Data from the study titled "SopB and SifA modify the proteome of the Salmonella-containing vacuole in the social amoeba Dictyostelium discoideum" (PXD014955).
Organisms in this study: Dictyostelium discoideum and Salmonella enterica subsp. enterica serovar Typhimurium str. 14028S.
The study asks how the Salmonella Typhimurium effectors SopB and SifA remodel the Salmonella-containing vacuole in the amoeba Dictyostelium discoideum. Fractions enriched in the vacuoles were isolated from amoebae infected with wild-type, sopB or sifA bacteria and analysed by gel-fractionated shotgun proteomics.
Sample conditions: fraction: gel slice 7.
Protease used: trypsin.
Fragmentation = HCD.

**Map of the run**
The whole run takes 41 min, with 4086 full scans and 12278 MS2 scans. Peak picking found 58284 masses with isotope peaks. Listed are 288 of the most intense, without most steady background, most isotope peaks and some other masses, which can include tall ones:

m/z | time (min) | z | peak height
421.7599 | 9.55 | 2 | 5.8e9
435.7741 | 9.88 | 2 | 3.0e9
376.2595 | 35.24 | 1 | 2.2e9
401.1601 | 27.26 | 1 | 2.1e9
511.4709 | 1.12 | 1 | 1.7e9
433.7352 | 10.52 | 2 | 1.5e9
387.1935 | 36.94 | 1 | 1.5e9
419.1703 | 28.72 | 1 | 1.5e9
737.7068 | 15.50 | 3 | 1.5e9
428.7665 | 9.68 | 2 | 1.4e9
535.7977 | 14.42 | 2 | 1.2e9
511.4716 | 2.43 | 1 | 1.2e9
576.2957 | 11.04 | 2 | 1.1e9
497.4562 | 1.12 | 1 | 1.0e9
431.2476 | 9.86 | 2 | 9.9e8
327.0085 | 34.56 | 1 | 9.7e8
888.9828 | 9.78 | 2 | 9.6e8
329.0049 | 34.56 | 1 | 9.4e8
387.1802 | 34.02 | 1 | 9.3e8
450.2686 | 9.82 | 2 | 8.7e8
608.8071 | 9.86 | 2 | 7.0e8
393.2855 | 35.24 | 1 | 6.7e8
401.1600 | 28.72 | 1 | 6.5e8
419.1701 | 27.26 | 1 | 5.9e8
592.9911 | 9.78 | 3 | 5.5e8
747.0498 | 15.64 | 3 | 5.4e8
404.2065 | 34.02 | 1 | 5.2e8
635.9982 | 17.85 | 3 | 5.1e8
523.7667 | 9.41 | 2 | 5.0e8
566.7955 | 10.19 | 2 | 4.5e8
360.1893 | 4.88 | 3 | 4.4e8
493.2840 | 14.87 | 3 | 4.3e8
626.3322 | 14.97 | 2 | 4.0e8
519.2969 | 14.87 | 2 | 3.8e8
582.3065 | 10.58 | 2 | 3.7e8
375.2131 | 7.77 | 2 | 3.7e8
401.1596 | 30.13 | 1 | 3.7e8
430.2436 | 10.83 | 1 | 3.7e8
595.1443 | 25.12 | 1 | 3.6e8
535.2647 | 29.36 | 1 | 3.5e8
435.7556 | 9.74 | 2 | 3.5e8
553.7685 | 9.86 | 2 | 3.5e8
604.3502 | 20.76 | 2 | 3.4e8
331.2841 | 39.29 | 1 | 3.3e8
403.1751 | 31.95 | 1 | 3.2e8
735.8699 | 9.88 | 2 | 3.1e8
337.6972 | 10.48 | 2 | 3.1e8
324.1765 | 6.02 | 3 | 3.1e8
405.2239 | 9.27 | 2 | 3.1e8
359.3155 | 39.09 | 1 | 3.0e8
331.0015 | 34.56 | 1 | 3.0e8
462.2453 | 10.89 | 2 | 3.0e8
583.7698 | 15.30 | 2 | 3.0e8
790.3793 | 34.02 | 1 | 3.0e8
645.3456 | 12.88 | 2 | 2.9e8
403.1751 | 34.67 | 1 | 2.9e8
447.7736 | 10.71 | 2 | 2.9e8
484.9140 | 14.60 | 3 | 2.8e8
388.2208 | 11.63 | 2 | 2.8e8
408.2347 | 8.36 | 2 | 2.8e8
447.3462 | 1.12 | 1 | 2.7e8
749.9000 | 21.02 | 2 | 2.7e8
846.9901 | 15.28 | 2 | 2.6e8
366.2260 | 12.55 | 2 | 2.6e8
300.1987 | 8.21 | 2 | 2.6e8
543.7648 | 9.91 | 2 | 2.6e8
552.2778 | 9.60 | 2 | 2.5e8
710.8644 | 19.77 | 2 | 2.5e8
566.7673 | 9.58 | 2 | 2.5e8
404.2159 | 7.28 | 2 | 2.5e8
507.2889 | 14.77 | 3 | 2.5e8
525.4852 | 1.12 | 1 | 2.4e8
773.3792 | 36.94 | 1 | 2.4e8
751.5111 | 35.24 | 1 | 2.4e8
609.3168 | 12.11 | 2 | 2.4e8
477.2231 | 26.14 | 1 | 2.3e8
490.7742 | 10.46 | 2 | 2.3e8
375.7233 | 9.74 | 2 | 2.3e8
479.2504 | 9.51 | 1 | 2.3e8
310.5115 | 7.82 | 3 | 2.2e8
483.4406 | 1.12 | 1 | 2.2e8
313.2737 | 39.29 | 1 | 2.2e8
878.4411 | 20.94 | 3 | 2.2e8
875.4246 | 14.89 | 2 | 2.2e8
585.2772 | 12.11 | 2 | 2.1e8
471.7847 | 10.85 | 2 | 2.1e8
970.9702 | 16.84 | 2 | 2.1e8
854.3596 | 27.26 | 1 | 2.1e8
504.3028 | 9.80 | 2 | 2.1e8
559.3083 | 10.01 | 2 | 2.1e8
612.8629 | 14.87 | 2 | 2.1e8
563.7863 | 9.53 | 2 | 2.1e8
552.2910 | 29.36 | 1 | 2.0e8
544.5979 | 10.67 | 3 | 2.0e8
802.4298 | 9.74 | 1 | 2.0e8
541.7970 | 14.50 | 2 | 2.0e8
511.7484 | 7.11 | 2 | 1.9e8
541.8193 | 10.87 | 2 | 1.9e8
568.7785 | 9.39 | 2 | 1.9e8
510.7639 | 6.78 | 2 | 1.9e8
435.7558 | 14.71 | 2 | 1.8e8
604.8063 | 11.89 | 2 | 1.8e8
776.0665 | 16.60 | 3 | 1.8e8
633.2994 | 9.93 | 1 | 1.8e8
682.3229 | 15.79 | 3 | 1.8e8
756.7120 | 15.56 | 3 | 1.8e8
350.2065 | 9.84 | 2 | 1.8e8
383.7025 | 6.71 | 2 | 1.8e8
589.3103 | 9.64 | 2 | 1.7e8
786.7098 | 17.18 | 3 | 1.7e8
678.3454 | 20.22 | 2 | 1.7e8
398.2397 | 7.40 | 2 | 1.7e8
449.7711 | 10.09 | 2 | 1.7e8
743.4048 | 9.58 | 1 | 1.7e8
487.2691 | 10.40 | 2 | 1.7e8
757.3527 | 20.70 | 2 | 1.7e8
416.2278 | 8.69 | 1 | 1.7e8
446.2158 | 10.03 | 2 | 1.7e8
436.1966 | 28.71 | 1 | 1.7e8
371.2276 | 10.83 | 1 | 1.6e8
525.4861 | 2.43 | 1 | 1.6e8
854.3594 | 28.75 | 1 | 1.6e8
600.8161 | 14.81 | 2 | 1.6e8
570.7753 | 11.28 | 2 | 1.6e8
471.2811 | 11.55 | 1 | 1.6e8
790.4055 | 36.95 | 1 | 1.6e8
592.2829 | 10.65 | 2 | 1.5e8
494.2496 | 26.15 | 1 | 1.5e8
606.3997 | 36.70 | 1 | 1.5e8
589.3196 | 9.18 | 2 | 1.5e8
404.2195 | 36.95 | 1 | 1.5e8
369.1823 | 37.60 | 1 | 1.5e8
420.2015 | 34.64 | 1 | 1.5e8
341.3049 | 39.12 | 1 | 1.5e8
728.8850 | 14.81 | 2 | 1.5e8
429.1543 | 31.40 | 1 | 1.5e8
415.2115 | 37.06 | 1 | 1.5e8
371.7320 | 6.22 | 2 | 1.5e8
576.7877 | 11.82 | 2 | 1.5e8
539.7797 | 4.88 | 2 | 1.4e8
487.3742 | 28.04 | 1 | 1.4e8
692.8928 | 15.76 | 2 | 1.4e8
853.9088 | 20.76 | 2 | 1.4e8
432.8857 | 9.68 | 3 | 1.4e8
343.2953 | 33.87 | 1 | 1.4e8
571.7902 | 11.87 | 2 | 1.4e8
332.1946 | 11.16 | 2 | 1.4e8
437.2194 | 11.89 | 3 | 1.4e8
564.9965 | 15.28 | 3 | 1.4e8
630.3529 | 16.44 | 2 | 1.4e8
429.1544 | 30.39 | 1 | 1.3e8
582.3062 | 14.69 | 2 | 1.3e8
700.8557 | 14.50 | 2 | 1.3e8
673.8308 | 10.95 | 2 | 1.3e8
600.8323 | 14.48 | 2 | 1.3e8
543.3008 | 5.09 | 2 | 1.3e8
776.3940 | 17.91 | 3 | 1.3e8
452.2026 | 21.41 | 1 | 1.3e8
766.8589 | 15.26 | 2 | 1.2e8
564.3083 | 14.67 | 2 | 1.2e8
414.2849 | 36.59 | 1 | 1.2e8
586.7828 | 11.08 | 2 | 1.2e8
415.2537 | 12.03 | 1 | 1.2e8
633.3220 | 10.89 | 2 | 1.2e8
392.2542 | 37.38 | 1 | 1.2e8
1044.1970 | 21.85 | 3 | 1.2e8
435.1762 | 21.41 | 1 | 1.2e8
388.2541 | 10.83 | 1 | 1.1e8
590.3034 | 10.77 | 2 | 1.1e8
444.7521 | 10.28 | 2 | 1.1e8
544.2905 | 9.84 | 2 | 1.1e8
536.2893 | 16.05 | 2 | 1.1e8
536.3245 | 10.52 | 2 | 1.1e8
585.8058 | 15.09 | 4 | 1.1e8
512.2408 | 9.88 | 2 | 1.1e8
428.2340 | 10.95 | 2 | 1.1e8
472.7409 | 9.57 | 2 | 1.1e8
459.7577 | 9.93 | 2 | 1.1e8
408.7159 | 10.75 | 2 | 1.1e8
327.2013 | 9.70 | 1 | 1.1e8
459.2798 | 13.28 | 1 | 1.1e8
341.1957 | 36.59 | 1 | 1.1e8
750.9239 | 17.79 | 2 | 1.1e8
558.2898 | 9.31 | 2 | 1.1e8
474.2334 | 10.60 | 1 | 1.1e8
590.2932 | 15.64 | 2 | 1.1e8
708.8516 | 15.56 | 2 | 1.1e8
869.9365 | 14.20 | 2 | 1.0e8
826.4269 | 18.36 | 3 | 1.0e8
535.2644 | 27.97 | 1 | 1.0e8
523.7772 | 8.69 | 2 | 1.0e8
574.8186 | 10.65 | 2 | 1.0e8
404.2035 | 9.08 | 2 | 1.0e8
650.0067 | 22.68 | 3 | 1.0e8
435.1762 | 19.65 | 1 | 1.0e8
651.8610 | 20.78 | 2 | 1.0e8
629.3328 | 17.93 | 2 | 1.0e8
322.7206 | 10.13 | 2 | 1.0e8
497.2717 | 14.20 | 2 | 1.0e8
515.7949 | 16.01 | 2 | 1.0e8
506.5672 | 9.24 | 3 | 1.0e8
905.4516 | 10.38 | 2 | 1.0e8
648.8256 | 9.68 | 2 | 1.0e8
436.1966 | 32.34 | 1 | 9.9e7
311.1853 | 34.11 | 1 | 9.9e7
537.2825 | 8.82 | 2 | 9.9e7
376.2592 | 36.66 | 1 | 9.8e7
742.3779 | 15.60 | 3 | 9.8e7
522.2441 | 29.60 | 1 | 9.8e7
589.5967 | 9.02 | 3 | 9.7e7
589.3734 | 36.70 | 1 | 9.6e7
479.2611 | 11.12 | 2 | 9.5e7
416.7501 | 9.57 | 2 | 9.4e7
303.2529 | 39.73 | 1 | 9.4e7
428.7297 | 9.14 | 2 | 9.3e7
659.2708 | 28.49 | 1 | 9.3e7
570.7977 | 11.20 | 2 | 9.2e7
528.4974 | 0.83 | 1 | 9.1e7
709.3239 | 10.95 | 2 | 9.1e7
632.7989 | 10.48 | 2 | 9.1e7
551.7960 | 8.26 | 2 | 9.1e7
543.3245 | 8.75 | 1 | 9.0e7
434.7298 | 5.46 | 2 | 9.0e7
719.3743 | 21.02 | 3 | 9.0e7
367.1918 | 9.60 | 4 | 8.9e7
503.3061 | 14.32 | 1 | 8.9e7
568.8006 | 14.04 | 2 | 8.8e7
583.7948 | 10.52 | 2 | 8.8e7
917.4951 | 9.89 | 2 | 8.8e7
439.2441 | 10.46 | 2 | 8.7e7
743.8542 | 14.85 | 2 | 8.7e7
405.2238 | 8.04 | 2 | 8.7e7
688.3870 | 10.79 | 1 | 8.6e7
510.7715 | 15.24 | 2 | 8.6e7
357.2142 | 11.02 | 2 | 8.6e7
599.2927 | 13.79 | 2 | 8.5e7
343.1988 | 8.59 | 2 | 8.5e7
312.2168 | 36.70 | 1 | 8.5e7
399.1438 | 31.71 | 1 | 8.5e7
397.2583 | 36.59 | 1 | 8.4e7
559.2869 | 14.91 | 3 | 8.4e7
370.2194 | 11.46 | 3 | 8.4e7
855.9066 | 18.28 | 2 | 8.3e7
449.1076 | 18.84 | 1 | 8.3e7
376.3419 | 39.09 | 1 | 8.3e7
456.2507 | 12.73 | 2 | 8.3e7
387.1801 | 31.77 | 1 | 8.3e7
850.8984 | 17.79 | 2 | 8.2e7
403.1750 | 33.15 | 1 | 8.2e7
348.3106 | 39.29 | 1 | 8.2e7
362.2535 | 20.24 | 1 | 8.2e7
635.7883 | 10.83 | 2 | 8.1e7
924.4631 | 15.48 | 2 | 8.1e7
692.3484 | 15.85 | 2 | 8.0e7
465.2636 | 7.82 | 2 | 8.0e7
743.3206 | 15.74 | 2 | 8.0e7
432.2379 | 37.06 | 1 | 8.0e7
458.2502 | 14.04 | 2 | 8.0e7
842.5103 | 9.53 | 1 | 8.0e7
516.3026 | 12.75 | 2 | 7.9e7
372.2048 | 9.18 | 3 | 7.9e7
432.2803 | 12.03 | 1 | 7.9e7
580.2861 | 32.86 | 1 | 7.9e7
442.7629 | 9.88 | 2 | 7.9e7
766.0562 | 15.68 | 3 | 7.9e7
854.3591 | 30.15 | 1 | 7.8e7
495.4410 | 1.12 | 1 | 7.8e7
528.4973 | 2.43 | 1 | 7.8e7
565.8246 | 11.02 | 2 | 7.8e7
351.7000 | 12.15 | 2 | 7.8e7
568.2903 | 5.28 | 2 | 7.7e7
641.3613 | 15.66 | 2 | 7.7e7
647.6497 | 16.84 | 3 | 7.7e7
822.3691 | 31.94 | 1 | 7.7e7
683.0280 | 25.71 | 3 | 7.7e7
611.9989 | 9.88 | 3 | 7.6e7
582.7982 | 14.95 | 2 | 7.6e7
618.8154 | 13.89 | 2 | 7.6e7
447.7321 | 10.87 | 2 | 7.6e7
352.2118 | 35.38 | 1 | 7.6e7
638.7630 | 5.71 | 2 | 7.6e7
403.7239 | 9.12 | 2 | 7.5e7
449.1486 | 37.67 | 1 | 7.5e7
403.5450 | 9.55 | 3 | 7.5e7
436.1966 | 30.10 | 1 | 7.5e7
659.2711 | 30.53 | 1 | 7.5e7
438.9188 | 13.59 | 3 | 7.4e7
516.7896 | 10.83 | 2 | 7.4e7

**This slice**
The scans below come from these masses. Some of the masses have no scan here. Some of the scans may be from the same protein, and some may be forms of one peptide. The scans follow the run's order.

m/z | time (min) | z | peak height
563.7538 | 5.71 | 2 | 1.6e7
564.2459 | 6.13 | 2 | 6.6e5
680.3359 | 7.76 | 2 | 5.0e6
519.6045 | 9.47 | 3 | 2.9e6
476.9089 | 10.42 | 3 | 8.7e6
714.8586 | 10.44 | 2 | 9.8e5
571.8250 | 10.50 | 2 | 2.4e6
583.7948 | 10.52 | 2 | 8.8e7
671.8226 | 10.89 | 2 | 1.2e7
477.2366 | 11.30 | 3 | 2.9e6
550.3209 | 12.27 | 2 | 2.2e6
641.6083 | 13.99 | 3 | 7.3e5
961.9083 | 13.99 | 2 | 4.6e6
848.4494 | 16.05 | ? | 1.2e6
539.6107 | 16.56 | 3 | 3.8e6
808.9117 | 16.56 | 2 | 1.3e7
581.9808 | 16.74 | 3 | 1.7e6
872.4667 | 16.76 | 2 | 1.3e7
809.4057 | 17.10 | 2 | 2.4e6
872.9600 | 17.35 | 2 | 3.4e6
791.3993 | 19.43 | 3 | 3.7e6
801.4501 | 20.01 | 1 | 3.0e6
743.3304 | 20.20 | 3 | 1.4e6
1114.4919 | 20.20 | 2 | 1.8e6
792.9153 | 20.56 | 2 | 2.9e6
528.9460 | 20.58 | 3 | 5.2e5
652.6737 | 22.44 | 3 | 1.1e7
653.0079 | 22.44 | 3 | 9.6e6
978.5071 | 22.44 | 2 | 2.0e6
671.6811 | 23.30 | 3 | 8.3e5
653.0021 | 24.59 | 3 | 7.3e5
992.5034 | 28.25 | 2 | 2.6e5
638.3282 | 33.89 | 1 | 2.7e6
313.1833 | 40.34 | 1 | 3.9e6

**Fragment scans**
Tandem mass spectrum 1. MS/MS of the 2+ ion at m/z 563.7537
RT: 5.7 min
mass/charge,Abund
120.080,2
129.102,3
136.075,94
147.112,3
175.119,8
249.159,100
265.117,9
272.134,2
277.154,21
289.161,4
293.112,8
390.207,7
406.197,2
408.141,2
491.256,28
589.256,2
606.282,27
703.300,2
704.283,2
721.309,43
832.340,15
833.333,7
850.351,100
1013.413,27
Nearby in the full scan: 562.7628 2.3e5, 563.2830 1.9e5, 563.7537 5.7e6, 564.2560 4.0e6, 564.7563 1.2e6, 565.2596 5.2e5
Likeliest peptide: LYEDDTTNR
Match confidence: secure
Fragment ions: Y immonium 136.08, y1 175.12, a2 249.16, internal YE-CO 265.12, y2-NH3 272.13, b2 277.15, y2 289.16, internal YE 293.11, y3 390.21, b3 406.20, internal YED 408.14, y4 491.26, y5-NH3 589.26, y5 606.28, y6-H2O 703.30, y6-NH3 704.28, y6 721.31, y7-H2O 832.34, y7 850.35, y8 1013.41

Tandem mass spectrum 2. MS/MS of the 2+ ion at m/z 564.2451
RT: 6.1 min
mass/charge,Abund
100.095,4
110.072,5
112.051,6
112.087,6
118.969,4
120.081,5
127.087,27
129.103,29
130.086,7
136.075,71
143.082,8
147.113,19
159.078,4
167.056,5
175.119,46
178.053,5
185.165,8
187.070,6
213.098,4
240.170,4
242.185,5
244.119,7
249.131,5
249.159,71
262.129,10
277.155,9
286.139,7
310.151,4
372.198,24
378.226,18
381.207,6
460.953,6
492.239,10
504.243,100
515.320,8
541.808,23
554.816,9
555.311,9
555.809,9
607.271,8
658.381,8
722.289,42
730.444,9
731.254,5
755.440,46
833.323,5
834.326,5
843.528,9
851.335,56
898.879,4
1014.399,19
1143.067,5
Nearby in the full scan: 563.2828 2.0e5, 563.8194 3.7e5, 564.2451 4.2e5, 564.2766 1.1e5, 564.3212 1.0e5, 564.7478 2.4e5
Relative to scan 1, the neutral mass is about 0.98 Da heavier. The peaks in common include that scan's b2 and y1. Moved by the same mass: scan 1's y4 to 492.24, y5 to 607.27, y6 to 722.29, y7 to 851.34, y8 to 1014.40.
Likeliest peptide: LYEDDTTN(deam)R
Match confidence: secure
Fragment ions: R-NH3 immonium 112.09, Y immonium 136.08, y1 175.12, a2 249.16, b2 277.16, y4 492.24, y5 607.27, y6 722.29, y7-H2O 833.32, y7 851.34, y8 1014.40

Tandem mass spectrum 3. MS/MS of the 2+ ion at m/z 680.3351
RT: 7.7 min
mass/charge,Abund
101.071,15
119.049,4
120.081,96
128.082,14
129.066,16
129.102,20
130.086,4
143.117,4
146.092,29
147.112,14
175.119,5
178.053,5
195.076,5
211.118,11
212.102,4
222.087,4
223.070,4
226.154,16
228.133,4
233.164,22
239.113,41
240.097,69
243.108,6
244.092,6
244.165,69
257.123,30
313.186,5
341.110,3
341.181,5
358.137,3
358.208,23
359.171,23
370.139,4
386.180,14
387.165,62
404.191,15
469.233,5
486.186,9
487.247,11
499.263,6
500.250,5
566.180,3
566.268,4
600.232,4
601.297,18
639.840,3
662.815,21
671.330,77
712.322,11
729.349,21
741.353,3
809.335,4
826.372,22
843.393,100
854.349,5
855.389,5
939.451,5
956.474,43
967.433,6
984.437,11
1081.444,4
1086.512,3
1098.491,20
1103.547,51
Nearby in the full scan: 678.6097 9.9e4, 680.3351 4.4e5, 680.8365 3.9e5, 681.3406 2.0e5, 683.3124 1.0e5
Likeliest peptide: QQFINQNENPK
Match confidence: secure
Fragment ions: a1 101.07, F immonium 120.08, y1-H2O 129.10, y1-NH3 130.09, y1 147.11, internal NP 212.10, y2-H2O 226.15, internal IN 228.13, b2-H2O 239.11, b2-NH3 240.10, internal NQ 243.11, internal NE 244.09, y2 244.17, b2 257.12, y3-NH3 341.18, internal NEN 358.14, y3 358.21, b3-H2O 386.18, b3-NH3 387.17, b3 404.19, y4-H2O 469.23, y4 487.25, b4-H2O 499.26, b4-NH3 500.25, y5 601.30, precursor-H2O++ 671.33, y6-NH3 712.32, y6 729.35, y7-NH3 826.37, y7 843.39, y8-NH3 939.45, y8 956.47, b8-H2O 984.44, y9-NH3 1086.51, b9-H2O 1098.49, y9 1103.55

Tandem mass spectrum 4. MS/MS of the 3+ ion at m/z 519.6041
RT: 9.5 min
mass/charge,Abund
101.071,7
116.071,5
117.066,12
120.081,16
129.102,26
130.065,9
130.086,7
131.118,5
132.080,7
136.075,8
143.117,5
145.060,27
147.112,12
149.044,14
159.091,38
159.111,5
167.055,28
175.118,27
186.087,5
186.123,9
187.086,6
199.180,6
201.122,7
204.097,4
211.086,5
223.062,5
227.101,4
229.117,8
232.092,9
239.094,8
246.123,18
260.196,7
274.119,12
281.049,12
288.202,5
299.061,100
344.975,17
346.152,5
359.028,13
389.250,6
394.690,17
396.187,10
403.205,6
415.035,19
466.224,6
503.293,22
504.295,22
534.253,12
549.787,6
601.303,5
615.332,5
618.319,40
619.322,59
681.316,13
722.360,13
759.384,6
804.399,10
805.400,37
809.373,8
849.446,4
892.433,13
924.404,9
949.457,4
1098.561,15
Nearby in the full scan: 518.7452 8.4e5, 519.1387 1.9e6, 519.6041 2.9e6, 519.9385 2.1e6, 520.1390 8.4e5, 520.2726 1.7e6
Likeliest peptide: IC(cam)GKPELGSPEEIK
Match confidence: probable
Fragment ions: y1-H2O 129.10, y1-NH3 130.09, y1 147.11, a2 246.12, y2 260.20, b2 274.12, y10++ 549.79, y5 615.33, y13++ 722.36, y7 759.38, y10 1098.56

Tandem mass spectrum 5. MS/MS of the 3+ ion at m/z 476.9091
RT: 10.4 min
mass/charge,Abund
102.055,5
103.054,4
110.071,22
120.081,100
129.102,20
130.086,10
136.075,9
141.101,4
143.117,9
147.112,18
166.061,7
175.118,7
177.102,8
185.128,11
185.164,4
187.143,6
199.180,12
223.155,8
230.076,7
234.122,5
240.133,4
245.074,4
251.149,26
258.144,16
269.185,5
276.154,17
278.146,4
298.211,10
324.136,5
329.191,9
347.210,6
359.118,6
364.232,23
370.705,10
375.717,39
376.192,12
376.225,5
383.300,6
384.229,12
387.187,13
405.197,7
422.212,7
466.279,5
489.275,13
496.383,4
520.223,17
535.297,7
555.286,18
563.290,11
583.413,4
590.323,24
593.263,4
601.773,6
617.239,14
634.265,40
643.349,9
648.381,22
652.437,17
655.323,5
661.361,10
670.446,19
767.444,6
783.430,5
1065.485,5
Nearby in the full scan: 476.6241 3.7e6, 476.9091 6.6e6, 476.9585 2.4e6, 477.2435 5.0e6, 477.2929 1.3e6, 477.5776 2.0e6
Likeliest peptide: IIHLNGFNDEEK
Match confidence: secure
Fragment ions: E immonium 102.06, H immonium 110.07, F immonium 120.08, y1-H2O 129.10, y1-NH3 130.09, y1 147.11, a2 199.18, internal IH-CO 223.16, internal ND 230.08, internal DE 245.07, internal IH 251.15, y2-H2O 258.14, y2 276.15, internal NDE 359.12, b3 364.23, y3-H2O 387.19, y3 405.20, internal HLNG 422.21, y4 520.22, y10-NH3++ 593.26, y10++ 601.77, y5-NH3 617.24, y5 634.27, b6 648.38, y9 1065.49

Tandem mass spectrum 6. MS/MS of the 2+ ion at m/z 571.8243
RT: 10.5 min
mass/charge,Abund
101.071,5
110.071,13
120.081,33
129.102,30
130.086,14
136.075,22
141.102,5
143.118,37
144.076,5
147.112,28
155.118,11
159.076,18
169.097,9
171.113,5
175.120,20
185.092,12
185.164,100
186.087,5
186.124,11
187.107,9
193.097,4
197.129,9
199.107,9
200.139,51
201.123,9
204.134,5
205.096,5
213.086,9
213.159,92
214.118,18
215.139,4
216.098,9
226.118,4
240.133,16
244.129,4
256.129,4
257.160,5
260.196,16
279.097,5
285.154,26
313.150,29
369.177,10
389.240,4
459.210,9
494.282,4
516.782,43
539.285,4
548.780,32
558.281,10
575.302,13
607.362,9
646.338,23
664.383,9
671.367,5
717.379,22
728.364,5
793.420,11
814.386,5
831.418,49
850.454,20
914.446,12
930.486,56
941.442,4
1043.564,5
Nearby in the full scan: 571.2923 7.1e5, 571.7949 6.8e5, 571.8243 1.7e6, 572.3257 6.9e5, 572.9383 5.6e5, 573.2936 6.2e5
Likeliest peptide: VLVNAAE(cam)ELK
Match confidence: favoured
Alternative assignments: VLVNAAEE(cam)LK [outside chance]
Fragment ions, assuming the first: y1-H2O 129.10, y1-NH3 130.09, y1 147.11, a2 185.16, internal NA 186.09, internal VN-CO 186.12, b2 213.16, internal VN 214.12, y2 260.20, internal VNA 285.15, y3 389.24, y4-NH3 558.28, y4 575.30, y5 646.34, y6 717.38, y7-NH3 814.39, y7 831.42, y8 930.49, y9 1043.56

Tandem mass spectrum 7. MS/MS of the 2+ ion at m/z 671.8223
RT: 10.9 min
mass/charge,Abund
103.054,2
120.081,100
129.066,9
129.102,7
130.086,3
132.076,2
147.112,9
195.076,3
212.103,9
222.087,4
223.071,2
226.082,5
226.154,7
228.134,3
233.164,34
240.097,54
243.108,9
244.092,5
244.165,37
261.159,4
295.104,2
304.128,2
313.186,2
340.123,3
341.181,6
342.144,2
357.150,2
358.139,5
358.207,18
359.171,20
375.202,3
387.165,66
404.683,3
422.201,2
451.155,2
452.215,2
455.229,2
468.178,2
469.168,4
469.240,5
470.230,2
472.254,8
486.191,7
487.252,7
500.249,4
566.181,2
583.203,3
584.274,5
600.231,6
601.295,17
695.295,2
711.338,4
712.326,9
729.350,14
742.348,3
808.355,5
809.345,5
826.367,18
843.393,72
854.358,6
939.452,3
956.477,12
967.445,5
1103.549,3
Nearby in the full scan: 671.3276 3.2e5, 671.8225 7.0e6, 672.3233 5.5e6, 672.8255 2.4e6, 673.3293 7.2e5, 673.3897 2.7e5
Against scan 3, the neutral mass is about 17.03 Da lighter. Shared peaks include scan 3's y2, y3, y4, y5, y6, y7, y8 and y9. Shifted by that mass: scan 3's b2 to 240.10, b3 to 387.17.
Likeliest peptide: (pyro)-QQFINQNENPK
Match confidence: secure
Fragment ions: F immonium 120.08, y1-H2O 129.10, y1-NH3 130.09, y1 147.11, a2 212.10, b2-H2O 222.09, b2-NH3 223.07, internal NE-H2O 226.08, y2-H2O 226.15, internal IN 228.13, internal FI-CO 233.16, b2 240.10, internal NQ 243.11, internal NE 244.09, y2 244.17, internal FI 261.16, y3-NH3 341.18, internal NQN 357.15, y3 358.21, a3 359.17, internal FIN 375.20, b3 387.17, y7++ 422.20, y4-H2O 469.24, a4 472.25, internal NQNE 486.19, y4 487.25, b4 500.25, y5 601.30, y6-H2O 711.34, y6-NH3 712.33, y6 729.35, b6 742.35, y7-NH3 826.37, y7 843.39, y8-NH3 939.45, y8 956.48, y9 1103.55

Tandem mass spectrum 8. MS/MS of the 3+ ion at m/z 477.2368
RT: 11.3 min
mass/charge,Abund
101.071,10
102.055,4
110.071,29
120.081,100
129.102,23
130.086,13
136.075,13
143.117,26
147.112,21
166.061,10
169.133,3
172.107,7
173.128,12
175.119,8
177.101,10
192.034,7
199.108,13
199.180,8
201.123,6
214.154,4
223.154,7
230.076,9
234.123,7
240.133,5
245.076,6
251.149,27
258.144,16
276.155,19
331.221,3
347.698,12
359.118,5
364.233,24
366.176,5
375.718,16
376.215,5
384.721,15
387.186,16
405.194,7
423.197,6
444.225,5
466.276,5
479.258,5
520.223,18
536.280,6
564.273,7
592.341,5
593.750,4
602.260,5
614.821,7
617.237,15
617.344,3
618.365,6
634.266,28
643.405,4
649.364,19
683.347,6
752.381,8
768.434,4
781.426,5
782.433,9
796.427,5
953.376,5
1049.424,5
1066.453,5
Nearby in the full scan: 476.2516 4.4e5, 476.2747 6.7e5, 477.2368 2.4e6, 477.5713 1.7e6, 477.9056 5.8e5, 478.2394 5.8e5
Compared with scan 5, the neutral mass is about 0.98 Da heavier. Shared peaks include that scan's b3, y1, y2, y3, y4 and y5. Moved by the same mass, divided by the ion's charge: scan 5's b6 to 649.36, y9 to 1066.45, y10++ to 602.26.
Likeliest peptide: IIHLN(deam)GFNDEEK
Match confidence: secure
Fragment ions: E immonium 102.06, H immonium 110.07, F immonium 120.08, y1-H2O 129.10, y1-NH3 130.09, y1 147.11, a2 199.18, internal IH-CO 223.15, internal ND 230.08, internal DE 245.08, internal IH 251.15, y2-H2O 258.14, y2 276.16, internal NDE 359.12, b3 364.23, internal HLN(deam) 366.18, y3-H2O 387.19, y3 405.19, internal HLN(deam)G 423.20, internal IHLN(deam) 479.26, y4 520.22, b5 592.34, y10-NH3++ 593.75, y10++ 602.26, y5-NH3 617.24, y5 634.27, b6 649.36, a7 768.43, b7 796.43, y8 953.38, y9-NH3 1049.42, y9 1066.45

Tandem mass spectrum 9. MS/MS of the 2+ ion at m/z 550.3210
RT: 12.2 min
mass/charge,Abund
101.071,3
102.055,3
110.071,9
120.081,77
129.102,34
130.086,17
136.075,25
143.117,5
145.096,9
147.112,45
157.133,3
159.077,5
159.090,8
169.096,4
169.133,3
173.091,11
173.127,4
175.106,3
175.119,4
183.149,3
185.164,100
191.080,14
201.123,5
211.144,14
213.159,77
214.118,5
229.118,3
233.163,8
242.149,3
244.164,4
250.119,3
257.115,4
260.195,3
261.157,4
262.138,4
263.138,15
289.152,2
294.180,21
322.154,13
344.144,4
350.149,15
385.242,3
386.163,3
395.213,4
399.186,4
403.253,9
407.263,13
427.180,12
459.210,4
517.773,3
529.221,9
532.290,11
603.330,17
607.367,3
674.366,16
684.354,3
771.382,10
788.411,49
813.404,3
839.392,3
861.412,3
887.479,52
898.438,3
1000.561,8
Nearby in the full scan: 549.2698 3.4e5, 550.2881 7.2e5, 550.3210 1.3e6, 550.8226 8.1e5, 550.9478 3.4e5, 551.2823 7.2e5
Likeliest peptide: VLVNAAEE(me)LK
Match confidence: probable
Fragment ions: E immonium 102.06, y1-H2O 129.10, y1-NH3 130.09, y1 147.11, a2 185.16, b2 213.16, internal VN 214.12, y2 260.20, internal AEE(me) 344.14, y3-H2O 385.24, internal NAAE 386.16, y3 403.25, y4 532.29, y5 603.33, y6 674.37, y7-NH3 771.38, y7 788.41, y8 887.48, y9 1000.56

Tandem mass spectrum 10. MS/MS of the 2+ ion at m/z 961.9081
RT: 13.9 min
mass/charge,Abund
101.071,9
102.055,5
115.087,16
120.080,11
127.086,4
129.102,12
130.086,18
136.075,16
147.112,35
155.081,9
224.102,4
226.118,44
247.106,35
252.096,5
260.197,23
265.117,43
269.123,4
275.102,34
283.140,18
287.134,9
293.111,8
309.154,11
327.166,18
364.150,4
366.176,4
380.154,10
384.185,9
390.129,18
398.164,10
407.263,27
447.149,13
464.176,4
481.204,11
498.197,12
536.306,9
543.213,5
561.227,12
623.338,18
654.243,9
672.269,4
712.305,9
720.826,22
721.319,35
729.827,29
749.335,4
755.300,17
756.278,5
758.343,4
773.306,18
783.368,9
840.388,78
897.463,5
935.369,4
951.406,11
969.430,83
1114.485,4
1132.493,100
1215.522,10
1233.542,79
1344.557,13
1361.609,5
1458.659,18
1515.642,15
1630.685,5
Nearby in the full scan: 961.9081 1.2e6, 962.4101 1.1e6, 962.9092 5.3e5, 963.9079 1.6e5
Likeliest peptide: EYDGPQTYEGC(cam)SEFIK
Match confidence: secure
Fragment ions: Q immonium 101.07, a1 102.06, F immonium 120.08, internal GP-CO 127.09, y1-H2O 129.10, y1-NH3 130.09, Y immonium 136.08, y1 147.11, internal GP 155.08, internal PQ 226.12, y2 260.20, a2 265.12, b2-H2O 275.10, internal GPQ 283.14, b2 293.11, internal PQT-H2O 309.15, internal PQT 327.17, internal SEF 364.15, internal GPQT 384.19, b3-H2O 390.13, internal DGPQ 398.16, y3 407.26, b4-H2O 447.15, y4 536.31, y5 623.34, y12-H2O++ 720.83, y12-NH3++ 721.32, y12++ 729.83, y13-H2O++ 749.34, y13++ 758.34, b7-H2O 773.31, y6 783.37, y7 840.39, y8 969.43, y9-H2O 1114.49, y9 1132.49, y10-H2O 1215.52, y10 1233.54, y11 1361.61, y12 1458.66, y14 1630.69

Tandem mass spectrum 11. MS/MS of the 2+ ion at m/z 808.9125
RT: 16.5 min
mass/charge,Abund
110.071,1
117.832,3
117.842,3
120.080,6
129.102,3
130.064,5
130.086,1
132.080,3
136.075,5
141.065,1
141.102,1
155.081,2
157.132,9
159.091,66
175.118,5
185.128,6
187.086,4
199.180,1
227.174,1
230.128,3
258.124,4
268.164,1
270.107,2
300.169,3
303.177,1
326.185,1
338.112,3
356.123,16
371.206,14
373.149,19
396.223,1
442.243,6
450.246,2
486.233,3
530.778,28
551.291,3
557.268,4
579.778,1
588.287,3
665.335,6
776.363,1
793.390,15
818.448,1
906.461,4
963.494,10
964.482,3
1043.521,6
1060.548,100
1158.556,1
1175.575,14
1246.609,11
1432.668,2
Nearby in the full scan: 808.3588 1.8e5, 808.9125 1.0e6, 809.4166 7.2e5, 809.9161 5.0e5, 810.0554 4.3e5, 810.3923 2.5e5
Likeliest peptide: ALWADPGIQNTFQR
Match confidence: secure
Fragment ions: F immonium 120.08, internal PG 155.08, a2 157.13, W immonium 159.09, y1 175.12, b2 185.13, internal WA-CO 230.13, internal WA 258.12, internal PGI 268.16, internal DPG 270.11, internal LW 300.17, y2 303.18, b3 371.21, internal WAD 373.15, internal PGIQ 396.22, b4 442.24, y3 450.25, internal LWAD 486.23, y9++ 530.78, y4 551.29, b5 557.27, y10-NH3++ 579.78, y10++ 588.29, y5 665.34, y6-NH3 776.36, y6 793.39, y8 963.49, y9-NH3 1043.52, y9 1060.55, y10-NH3 1158.56, y10 1175.58, y11 1246.61

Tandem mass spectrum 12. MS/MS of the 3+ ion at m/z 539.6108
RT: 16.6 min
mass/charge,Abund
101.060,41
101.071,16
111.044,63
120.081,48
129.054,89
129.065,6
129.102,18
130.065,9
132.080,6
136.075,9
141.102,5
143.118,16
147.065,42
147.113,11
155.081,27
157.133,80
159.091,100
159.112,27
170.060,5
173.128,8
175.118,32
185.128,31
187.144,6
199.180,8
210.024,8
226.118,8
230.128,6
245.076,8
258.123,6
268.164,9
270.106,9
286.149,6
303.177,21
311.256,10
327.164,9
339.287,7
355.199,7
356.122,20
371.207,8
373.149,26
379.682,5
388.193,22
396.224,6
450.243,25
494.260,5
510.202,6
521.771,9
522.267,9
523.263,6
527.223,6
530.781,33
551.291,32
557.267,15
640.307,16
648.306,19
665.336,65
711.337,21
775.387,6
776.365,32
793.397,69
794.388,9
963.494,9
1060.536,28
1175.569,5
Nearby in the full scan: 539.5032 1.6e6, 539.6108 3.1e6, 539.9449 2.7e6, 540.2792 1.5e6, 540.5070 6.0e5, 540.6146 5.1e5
The same neutral mass as scan 11, in a different charge state and at about the same time. Shared peaks include that scan's y3, y4, y5, y6, y8, y9, y9++ and y10.
Likeliest peptide: ALWADPGIQNTFQR
Match confidence: secure
Fragment ions: Q immonium 101.07, F immonium 120.08, internal PG 155.08, a2 157.13, W immonium 159.09, y1 175.12, b2 185.13, internal WA-CO 230.13, internal WA 258.12, internal PGI 268.16, internal DPG 270.11, y2-NH3 286.15, y2 303.18, b3 371.21, internal WAD 373.15, y6-H2O++ 388.19, internal PGIQ 396.22, y3 450.24, y9-H2O++ 521.77, y9-NH3++ 522.27, y9++ 530.78, y4 551.29, b5 557.27, y5-NH3 648.31, y5 665.34, b7 711.34, y6-H2O 775.39, y6-NH3 776.37, y6 793.40, y8 963.49, y9 1060.54, y10 1175.57

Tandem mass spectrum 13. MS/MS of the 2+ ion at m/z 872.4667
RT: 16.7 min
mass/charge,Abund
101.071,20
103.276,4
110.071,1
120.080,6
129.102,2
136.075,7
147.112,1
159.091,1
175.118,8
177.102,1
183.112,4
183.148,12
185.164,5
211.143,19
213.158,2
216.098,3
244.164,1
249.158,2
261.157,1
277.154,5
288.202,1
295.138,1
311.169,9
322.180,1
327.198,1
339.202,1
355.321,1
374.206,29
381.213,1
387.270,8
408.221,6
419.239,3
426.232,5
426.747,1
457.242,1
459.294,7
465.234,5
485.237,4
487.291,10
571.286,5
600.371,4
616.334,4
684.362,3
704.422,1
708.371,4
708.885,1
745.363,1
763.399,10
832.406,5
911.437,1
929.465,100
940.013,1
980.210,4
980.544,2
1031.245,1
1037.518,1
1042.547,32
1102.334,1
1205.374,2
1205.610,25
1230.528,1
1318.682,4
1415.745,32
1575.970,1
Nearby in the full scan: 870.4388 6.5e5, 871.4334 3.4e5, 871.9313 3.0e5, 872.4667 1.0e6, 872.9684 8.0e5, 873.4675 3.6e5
Likeliest peptide: ISQPLYLPSENDVLR
Match confidence: secure
Fragment ions: Q immonium 101.07, Y immonium 136.08, y1 175.12, b2-H2O 183.11, internal PL-CO 183.15, internal VL-CO 185.16, internal PL 211.14, internal VL 213.16, internal SQ 216.10, internal LY-CO 249.16, internal LY 277.15, y2 288.20, b3-H2O 311.17, internal QPL 339.20, internal PLY 374.21, y3 387.27, b4-H2O 408.22, b4 426.23, y8++ 465.23, internal PLYL 487.29, y5 616.33, b6-H2O 684.36, y12++ 708.37, y13-H2O++ 763.40, y7 832.41, y8 929.47, y9 1042.55, y10 1205.61, y11 1318.68, y12 1415.75

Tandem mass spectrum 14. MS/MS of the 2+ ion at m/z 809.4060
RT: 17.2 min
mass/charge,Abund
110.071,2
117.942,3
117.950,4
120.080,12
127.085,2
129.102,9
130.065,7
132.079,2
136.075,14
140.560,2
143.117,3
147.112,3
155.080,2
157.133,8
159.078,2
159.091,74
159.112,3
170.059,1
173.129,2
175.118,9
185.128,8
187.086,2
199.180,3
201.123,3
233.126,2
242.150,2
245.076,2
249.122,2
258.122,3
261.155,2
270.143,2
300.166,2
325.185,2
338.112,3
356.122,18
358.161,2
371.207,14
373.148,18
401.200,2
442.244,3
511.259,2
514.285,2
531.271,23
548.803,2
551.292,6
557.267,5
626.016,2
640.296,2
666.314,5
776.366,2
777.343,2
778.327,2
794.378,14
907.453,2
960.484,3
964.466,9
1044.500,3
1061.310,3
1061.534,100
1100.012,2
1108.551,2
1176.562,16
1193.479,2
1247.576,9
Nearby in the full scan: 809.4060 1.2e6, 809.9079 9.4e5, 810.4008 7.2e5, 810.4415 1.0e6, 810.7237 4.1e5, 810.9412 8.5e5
Relative to scan 12, the neutral mass is about 0.99 Da heavier. The peaks in common include that scan's b2, b3, b5, y1 and y4. Moved by the same mass, divided by the ion's charge: that scan's y5 to 666.31, y6 to 794.38, y9 to 1061.53, y9++ to 531.27, y10 to 1176.56.
Likeliest peptide: ALWADPGIQN(deam)TFQR
Match confidence: probable
Fragment ions: F immonium 120.08, internal PG-CO 127.09, internal PG 155.08, a2 157.13, W immonium 159.09, y1 175.12, b2 185.13, internal IQ 242.15, internal TF 249.12, internal WA 258.12, b3 371.21, internal WAD 373.15, b4 442.24, y9++ 531.27, y4 551.29, b5 557.27, y5 666.31, y6-H2O 776.37, y6-NH3 777.34, y6 794.38, y7 907.45, y9-NH3 1044.50, y9 1061.53, y10 1176.56

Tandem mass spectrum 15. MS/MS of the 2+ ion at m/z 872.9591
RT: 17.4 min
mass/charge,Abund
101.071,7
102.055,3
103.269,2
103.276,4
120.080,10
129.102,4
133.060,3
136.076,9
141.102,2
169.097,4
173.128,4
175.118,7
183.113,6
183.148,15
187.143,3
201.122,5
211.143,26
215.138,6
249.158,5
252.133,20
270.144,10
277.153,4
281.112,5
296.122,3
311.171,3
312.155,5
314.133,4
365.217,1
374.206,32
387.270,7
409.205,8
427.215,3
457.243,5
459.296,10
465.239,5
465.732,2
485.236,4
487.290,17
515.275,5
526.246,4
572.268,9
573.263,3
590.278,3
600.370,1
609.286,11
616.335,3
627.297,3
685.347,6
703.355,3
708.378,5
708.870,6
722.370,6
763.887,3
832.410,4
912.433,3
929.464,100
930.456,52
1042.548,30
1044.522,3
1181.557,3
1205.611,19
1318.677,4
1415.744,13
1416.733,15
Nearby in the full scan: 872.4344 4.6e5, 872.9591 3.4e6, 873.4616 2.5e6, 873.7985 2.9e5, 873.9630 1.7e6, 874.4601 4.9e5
Against scan 13, this peptide measures about 0.98 Da heavier. Shared peaks include that scan's y7, y8, y8++, y9, y10, y11, y12 and y12++. Shifted by that mass: that scan's b4 to 427.22.
Likeliest peptide: ISQ(deam)PLYLPSENDVLR
Match confidence: secure
Fragment ions: E immonium 102.06, Y immonium 136.08, a2 173.13, y1 175.12, b2-H2O 183.11, internal PL-CO 183.15, b2 201.12, internal PL 211.14, internal LY-CO 249.16, internal LY 277.15, internal SQ(deam)P-H2O 296.12, b3-H2O 312.16, internal SQ(deam)P 314.13, internal PLY 374.21, y3 387.27, b4-H2O 409.21, b4 427.22, y8++ 465.24, internal PLYL 487.29, y5 616.34, b6-H2O 685.35, b6 703.36, y12++ 708.38, y13-H2O++ 763.89, y7 832.41, y8-NH3 912.43, y8 929.46, y9 1042.55, y10 1205.61, y11 1318.68, y12 1415.74

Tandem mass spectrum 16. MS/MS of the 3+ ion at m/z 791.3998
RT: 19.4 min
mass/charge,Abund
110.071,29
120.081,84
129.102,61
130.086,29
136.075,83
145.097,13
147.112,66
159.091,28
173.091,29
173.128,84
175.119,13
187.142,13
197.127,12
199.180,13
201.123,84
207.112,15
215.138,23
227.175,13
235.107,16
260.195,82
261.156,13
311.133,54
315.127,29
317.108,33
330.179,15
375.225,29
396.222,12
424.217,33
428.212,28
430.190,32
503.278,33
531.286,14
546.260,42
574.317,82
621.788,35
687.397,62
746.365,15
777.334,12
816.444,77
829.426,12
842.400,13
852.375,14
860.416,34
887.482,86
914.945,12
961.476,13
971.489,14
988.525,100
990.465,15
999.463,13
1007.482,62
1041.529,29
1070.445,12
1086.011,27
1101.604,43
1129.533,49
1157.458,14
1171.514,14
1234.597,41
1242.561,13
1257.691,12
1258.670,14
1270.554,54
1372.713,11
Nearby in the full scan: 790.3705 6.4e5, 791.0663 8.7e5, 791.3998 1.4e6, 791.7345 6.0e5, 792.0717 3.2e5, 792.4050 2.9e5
Likeliest peptide: ISNDLGDHFN(deam)GVLTAELAQDIK via the M+1 peak
Match confidence: probable
Fragment ions: H immonium 110.07, F immonium 120.08, y1-H2O 129.10, y1-NH3 130.09, internal TA-CO 145.10, y1 147.11, internal TA 173.09, a2 173.13, internal LT-CO 187.14, internal LT-H2O 197.13, b2 201.12, internal LT 215.14, y2 260.20, internal AQD 315.13, internal SND 317.11, y3 375.23, internal LAQD 428.21, b4 430.19, y4 503.28, y5 574.32, y6 687.40, y7 816.44, b8 852.38, y8 887.48, y17++ 914.95, y18++ 971.49, y9 988.53, b19-NH3++ 990.47, b9 999.46, y20++ 1086.01, y10 1101.60, y21++ 1129.53, b11 1171.51, a12 1242.56, y12 1257.69, b12 1270.55, y13 1372.71

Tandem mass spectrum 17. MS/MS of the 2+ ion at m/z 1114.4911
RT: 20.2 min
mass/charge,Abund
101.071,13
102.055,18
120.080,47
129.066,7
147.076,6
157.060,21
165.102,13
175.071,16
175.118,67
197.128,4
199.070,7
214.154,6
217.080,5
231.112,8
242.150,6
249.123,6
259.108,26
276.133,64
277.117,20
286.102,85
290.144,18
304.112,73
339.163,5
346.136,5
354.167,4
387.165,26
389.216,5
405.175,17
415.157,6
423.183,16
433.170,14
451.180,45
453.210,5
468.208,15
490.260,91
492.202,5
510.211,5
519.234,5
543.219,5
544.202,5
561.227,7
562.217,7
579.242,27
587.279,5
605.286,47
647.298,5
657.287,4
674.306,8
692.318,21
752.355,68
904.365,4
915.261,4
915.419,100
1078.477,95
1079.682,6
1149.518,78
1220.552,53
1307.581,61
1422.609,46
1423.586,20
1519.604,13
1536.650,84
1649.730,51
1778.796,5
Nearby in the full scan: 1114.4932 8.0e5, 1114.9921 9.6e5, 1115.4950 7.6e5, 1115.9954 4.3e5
Likeliest peptide: SSEFQLNDSAAYYFDSIDR
Match confidence: secure
Fragment ions: Q immonium 101.07, E immonium 102.06, F immonium 120.08, a2 147.08, b2-H2O 157.06, b2 175.07, y1 175.12, internal SE-H2O 199.07, internal QL-CO 214.15, internal SE 217.08, internal QL 242.15, internal EF-CO 249.12, internal EF-H2O 259.11, internal FQ 276.13, internal EF 277.12, b3-H2O 286.10, y2 290.14, b3 304.11, internal EFQ-H2O 387.17, internal FQL 389.22, internal EFQ 405.18, a4 423.18, b4-H2O 433.17, b4 451.18, y4 490.26, b5-H2O 561.23, b5-NH3 562.22, b5 579.24, y5-H2O 587.28, y5 605.29, b6-H2O 674.31, b6 692.32, y6 752.36, b8-NH3 904.37, y7 915.42, y8 1078.48, y9 1149.52, y10 1220.55, y11 1307.58, y12 1422.61, y13 1536.65, y14 1649.73

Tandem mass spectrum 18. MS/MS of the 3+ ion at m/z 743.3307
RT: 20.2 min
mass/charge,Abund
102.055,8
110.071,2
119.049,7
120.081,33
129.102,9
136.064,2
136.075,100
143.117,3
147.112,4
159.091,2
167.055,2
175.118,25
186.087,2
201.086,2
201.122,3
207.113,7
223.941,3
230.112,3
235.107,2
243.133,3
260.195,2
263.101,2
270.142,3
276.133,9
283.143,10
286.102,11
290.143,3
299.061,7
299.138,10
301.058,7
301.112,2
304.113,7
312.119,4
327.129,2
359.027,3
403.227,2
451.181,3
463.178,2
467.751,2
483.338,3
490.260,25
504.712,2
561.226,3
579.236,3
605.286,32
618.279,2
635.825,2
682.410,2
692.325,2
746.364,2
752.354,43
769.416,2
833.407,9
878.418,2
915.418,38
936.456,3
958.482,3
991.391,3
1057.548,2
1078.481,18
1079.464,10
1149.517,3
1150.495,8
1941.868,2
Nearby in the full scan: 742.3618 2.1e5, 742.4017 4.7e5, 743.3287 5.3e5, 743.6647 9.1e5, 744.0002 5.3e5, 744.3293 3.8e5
Same neutral mass as scan 17, at another charge and at about the same time. The peaks in common include that scan's y1, y2, y4, y5, y6, y7, y8 and y9.
Likeliest peptide: SSEFQLNDSAAYYFDSIDR
Match confidence: secure
Fragment ions: E immonium 102.06, F immonium 120.08, Y immonium 136.08, y1 175.12, internal SI 201.12, internal AY-CO 207.11, internal SAA 230.11, internal AY 235.11, internal FD 263.10, internal FQ 276.13, b3-H2O 286.10, y2 290.14, b3 304.11, y3 403.23, b4 451.18, y4 490.26, b5-H2O 561.23, b5 579.24, y5 605.29, b6 692.33, y6 752.35, y7 915.42, b9-NH3 991.39, y8 1078.48, b10 1079.46, y9 1149.52, b11 1150.50

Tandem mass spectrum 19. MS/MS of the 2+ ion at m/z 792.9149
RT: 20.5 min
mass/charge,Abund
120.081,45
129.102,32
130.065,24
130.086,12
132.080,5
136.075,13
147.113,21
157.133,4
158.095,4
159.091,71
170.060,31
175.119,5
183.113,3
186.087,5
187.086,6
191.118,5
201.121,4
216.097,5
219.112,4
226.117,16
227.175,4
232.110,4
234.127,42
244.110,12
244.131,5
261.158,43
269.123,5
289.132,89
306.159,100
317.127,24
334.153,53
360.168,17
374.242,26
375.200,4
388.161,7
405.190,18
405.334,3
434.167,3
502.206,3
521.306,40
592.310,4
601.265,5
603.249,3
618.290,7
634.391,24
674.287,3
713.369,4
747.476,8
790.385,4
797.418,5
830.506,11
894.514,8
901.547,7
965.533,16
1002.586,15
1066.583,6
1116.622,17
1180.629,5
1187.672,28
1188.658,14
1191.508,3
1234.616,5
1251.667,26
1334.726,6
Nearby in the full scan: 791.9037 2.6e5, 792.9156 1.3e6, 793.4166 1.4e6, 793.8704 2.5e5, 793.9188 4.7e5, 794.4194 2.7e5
Likeliest peptide: WFANTAM(ox)ILFLNK
Match confidence: secure
Fragment ions: F immonium 120.08, y1-H2O 129.10, y1-NH3 130.09, y1 147.11, W immonium 159.09, internal AN 186.09, internal FA-CO 191.12, internal NT 216.10, internal FA 219.11, internal IL 227.18, y2-NH3 244.13, y2 261.16, a2 306.16, b2 334.15, y3 374.24, internal FLN 375.20, b3 405.19, internal NTAM(ox) 434.17, b4-NH3 502.21, y4 521.31, b5-NH3 603.25, y5 634.39, b6-NH3 674.29, y6 747.48, y7-CH4SO 830.51, y7 894.51, y8-CH4SO 901.55, y8 965.53, y9 1066.58, y10 1180.63, y11-CH4SO 1187.67, y11 1251.67

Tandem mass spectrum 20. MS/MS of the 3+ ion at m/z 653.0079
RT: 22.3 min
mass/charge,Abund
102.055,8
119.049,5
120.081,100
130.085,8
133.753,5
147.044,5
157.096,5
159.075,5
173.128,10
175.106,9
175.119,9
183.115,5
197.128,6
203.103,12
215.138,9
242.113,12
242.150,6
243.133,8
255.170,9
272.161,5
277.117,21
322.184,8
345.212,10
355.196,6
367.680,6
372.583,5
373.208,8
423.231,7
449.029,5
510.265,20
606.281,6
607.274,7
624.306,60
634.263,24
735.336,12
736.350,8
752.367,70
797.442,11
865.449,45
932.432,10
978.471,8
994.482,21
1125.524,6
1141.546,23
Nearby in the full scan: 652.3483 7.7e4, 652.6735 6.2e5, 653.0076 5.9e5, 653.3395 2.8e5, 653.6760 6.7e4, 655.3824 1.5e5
Likeliest peptide: TTGIIETVFEIQNSTFR via the M+1 peak
Match confidence: secure
Fragment ions: E immonium 102.06, F immonium 120.08, internal TG 159.08, a2 175.11, y1 175.12, b2 203.10, internal IE-CO 215.14, b3-H2O 242.11, internal IQ 242.15, internal IE 243.13, internal TGI 272.16, internal FE 277.12, y2 322.18, a4 345.21, b4-H2O 355.20, y6-H2O++ 367.68, b4 373.21, y3 423.23, y4 510.27, y5-NH3 607.27, y5 624.31, y6-NH3 735.34, y6 752.37, b8-H2O 797.44, y7 865.45, y8 994.48, y9 1141.55

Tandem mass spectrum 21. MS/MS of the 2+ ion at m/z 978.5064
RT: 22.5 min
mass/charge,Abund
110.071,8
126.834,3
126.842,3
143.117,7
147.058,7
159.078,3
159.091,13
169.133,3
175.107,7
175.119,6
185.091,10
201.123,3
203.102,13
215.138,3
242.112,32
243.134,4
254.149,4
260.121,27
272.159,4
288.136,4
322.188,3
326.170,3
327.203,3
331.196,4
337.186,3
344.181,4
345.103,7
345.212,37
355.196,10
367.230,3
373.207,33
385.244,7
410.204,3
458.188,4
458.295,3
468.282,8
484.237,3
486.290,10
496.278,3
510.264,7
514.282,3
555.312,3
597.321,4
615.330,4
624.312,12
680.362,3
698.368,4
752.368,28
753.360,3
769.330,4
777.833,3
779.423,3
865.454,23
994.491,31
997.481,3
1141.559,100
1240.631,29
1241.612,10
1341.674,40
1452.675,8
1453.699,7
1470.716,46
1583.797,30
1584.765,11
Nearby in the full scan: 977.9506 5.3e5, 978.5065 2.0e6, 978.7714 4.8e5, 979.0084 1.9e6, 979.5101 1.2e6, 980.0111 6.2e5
Likeliest peptide: TTGIIETVFEIQNSTFR
Match confidence: secure
Fragment ions: internal TG 159.08, a2 175.11, y1 175.12, b2-H2O 185.09, internal TV 201.12, b2 203.10, internal IE-CO 215.14, b3-H2O 242.11, internal IE 243.13, internal TGI-H2O 254.15, b3 260.12, internal TGI 272.16, y2 322.19, internal IET-H2O 326.17, internal IET 344.18, a4 345.21, b4-H2O 355.20, b4 373.21, internal TGII 385.24, a5 458.30, b5-H2O 468.28, b5 486.29, y4 510.26, b6-H2O 597.32, b6 615.33, y5 624.31, b7-H2O 698.37, y6 752.37, y7 865.45, y8 994.49, y9 1141.56, y10 1240.63, y11 1341.67, y12-NH3 1453.70, y12 1470.72, y13 1583.80

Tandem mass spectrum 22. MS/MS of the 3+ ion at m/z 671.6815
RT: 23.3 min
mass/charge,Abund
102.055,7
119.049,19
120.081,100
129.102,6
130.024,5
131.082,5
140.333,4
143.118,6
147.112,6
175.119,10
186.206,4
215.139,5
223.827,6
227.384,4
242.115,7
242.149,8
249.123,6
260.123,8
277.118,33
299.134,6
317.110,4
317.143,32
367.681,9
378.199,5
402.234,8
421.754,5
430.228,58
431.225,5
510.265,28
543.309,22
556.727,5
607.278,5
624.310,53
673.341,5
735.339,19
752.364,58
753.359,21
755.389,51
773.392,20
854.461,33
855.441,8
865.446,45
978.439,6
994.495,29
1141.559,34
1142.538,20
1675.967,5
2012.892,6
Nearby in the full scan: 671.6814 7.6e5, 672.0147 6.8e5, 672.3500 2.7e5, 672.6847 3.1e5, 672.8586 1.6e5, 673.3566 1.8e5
Relative to scan 21, the neutral mass is about 57.02 Da heavier. Shared peaks include that scan's y1, y4, y5, y6, y7, y8 and y9. Moved by the same mass: scan 21's b2 to 260.12, b3 to 317.14, b4 to 430.23, b5 to 543.31.
Likeliest peptide: (cam)-TTGIIETVFEIQNSTFR
Match confidence: favoured
Fragment ions: E immonium 102.06, F immonium 120.08, a1 131.08, y1 175.12, b2-H2O 242.12, internal IQ 242.15, internal TF 249.12, b2 260.12, internal FE 277.12, b3-H2O 299.13, b3 317.14, y6-H2O++ 367.68, a4 402.23, b4 430.23, y4 510.27, b5 543.31, y5-NH3 607.28, y5 624.31, y6-NH3 735.34, y6 752.36, b7-H2O 755.39, b7 773.39, b8-H2O 854.46, y7 865.45, y8 994.50, y9 1141.56

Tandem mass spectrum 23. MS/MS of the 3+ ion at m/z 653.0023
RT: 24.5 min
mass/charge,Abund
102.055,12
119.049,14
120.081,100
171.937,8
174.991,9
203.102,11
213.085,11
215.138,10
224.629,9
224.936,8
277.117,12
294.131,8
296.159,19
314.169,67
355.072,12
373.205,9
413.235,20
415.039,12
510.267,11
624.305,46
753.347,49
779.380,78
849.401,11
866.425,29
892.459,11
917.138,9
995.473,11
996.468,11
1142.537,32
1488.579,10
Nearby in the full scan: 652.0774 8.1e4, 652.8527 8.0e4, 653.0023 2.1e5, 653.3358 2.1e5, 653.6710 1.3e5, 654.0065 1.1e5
Relative to scan 21, this peptide measures about 0.99 Da heavier. Shared peaks include that scan's b2, b4, y4 and y5. Moved by the same mass: that scan's y6 to 753.35, y7 to 866.43, y8 to 995.47, y9 to 1142.54.
Likeliest peptide: TTGIIETVFEIQ(deam)NSTFR
Match confidence: secure
Fragment ions: E immonium 102.06, F immonium 120.08, b2 203.10, internal FE 277.12, b4 373.21, internal GIIE 413.24, y4 510.27, y5 624.31, y6 753.35, y7-NH3 849.40, y7 866.43, y8 995.47, y8 M+1 996.47, y9 1142.54

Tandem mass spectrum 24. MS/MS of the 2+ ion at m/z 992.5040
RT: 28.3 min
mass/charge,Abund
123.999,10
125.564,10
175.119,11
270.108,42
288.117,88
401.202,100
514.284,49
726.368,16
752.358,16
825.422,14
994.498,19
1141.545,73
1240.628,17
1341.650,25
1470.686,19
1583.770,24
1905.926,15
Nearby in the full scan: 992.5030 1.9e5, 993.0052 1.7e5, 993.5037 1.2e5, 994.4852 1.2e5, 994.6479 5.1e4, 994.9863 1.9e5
Against scan 21, the neutral mass is about 28.00 Da heavier. Recurring here: that scan's y1, y6, y8, y9 and y10. Shifted by that mass: that scan's b3 to 288.12, b4 to 401.20, b5 to 514.28.
Likeliest peptide: (fo)-TTGIIETVFEIQNSTFR
Match confidence: probable
Fragment ions: y1 175.12, b3-H2O 270.11, b3 288.12, b4 401.20, b5 514.28, b7-H2O 726.37, y6 752.36, b8-H2O 825.42, y8 994.50, y9 1141.55, y10 1240.63

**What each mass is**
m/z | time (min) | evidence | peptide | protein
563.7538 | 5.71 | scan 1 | LYEDDTTNR | gpaA
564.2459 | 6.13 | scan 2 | LYEDDTTN(deam)R | gpaA
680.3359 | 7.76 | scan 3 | QQFINQNENPK | gpaA
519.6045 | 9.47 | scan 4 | IC(cam)GKPELGSPEEIK | gpaA
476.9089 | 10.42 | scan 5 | IIHLNGFNDEEK | gpaA
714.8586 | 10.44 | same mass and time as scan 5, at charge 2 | IIHLNGFNDEEK | gpaA
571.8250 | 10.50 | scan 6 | VLVNAAE(cam)ELK (uncertain) | gpaA, if the peptide is right
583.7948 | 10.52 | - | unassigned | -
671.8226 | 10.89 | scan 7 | (pyro)-QQFINQNENPK | gpaA
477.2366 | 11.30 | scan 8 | IIHLN(deam)GFNDEEK | gpaA
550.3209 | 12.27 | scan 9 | VLVNAAEE(me)LK | gpaA
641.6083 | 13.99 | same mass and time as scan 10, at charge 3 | EYDGPQTYEGC(cam)SEFIK | gpaA
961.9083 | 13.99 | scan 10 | EYDGPQTYEGC(cam)SEFIK | gpaA
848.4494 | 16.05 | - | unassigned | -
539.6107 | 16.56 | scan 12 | ALWADPGIQNTFQR | gpaA
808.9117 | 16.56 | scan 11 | ALWADPGIQNTFQR | gpaA
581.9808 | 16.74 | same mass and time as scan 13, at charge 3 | ISQPLYLPSENDVLR | gpaA
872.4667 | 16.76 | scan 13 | ISQPLYLPSENDVLR | gpaA
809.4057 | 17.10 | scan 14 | ALWADPGIQN(deam)TFQR | gpaA
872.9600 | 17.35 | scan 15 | ISQ(deam)PLYLPSENDVLR | gpaA
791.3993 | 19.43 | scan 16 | ISNDLGDHFN(deam)GVLTAELAQDIK via the M+1 peak | gpaA
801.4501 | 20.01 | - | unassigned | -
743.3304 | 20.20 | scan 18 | SSEFQLNDSAAYYFDSIDR | gpaA
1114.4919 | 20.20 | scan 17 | SSEFQLNDSAAYYFDSIDR | gpaA
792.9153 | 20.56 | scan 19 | WFANTAM(ox)ILFLNK | gpaA
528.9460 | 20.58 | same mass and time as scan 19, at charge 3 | WFANTAM(ox)ILFLNK | gpaA
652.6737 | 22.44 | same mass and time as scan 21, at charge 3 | TTGIIETVFEIQNSTFR | gpaA
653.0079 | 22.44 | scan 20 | TTGIIETVFEIQNSTFR via the M+1 peak | gpaA
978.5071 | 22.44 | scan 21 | TTGIIETVFEIQNSTFR | gpaA
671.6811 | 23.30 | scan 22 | (cam)-TTGIIETVFEIQNSTFR (uncertain) | gpaA, if the peptide is right
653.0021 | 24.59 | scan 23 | TTGIIETVFEIQ(deam)NSTFR | gpaA
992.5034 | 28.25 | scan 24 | (fo)-TTGIIETVFEIQNSTFR | gpaA
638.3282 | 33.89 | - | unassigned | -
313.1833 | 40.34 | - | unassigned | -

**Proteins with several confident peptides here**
- Scans 1, 2, 3, 4, 5, 7, 8, 9, 10, 11, 12, 13, 14, 15, 16, 17, 18, 19, 20, 21, 23 and 24: 12 peptides of Guanine nucleotide-binding protein alpha-1 subunit (gpaA, P16894). These scans cover residues 4-17, 58-69, 86-95, 109-178, 183-199, 236-244, 260-272 and 291-317 of its 356 residues. Scans 6 and 22 may belong here too.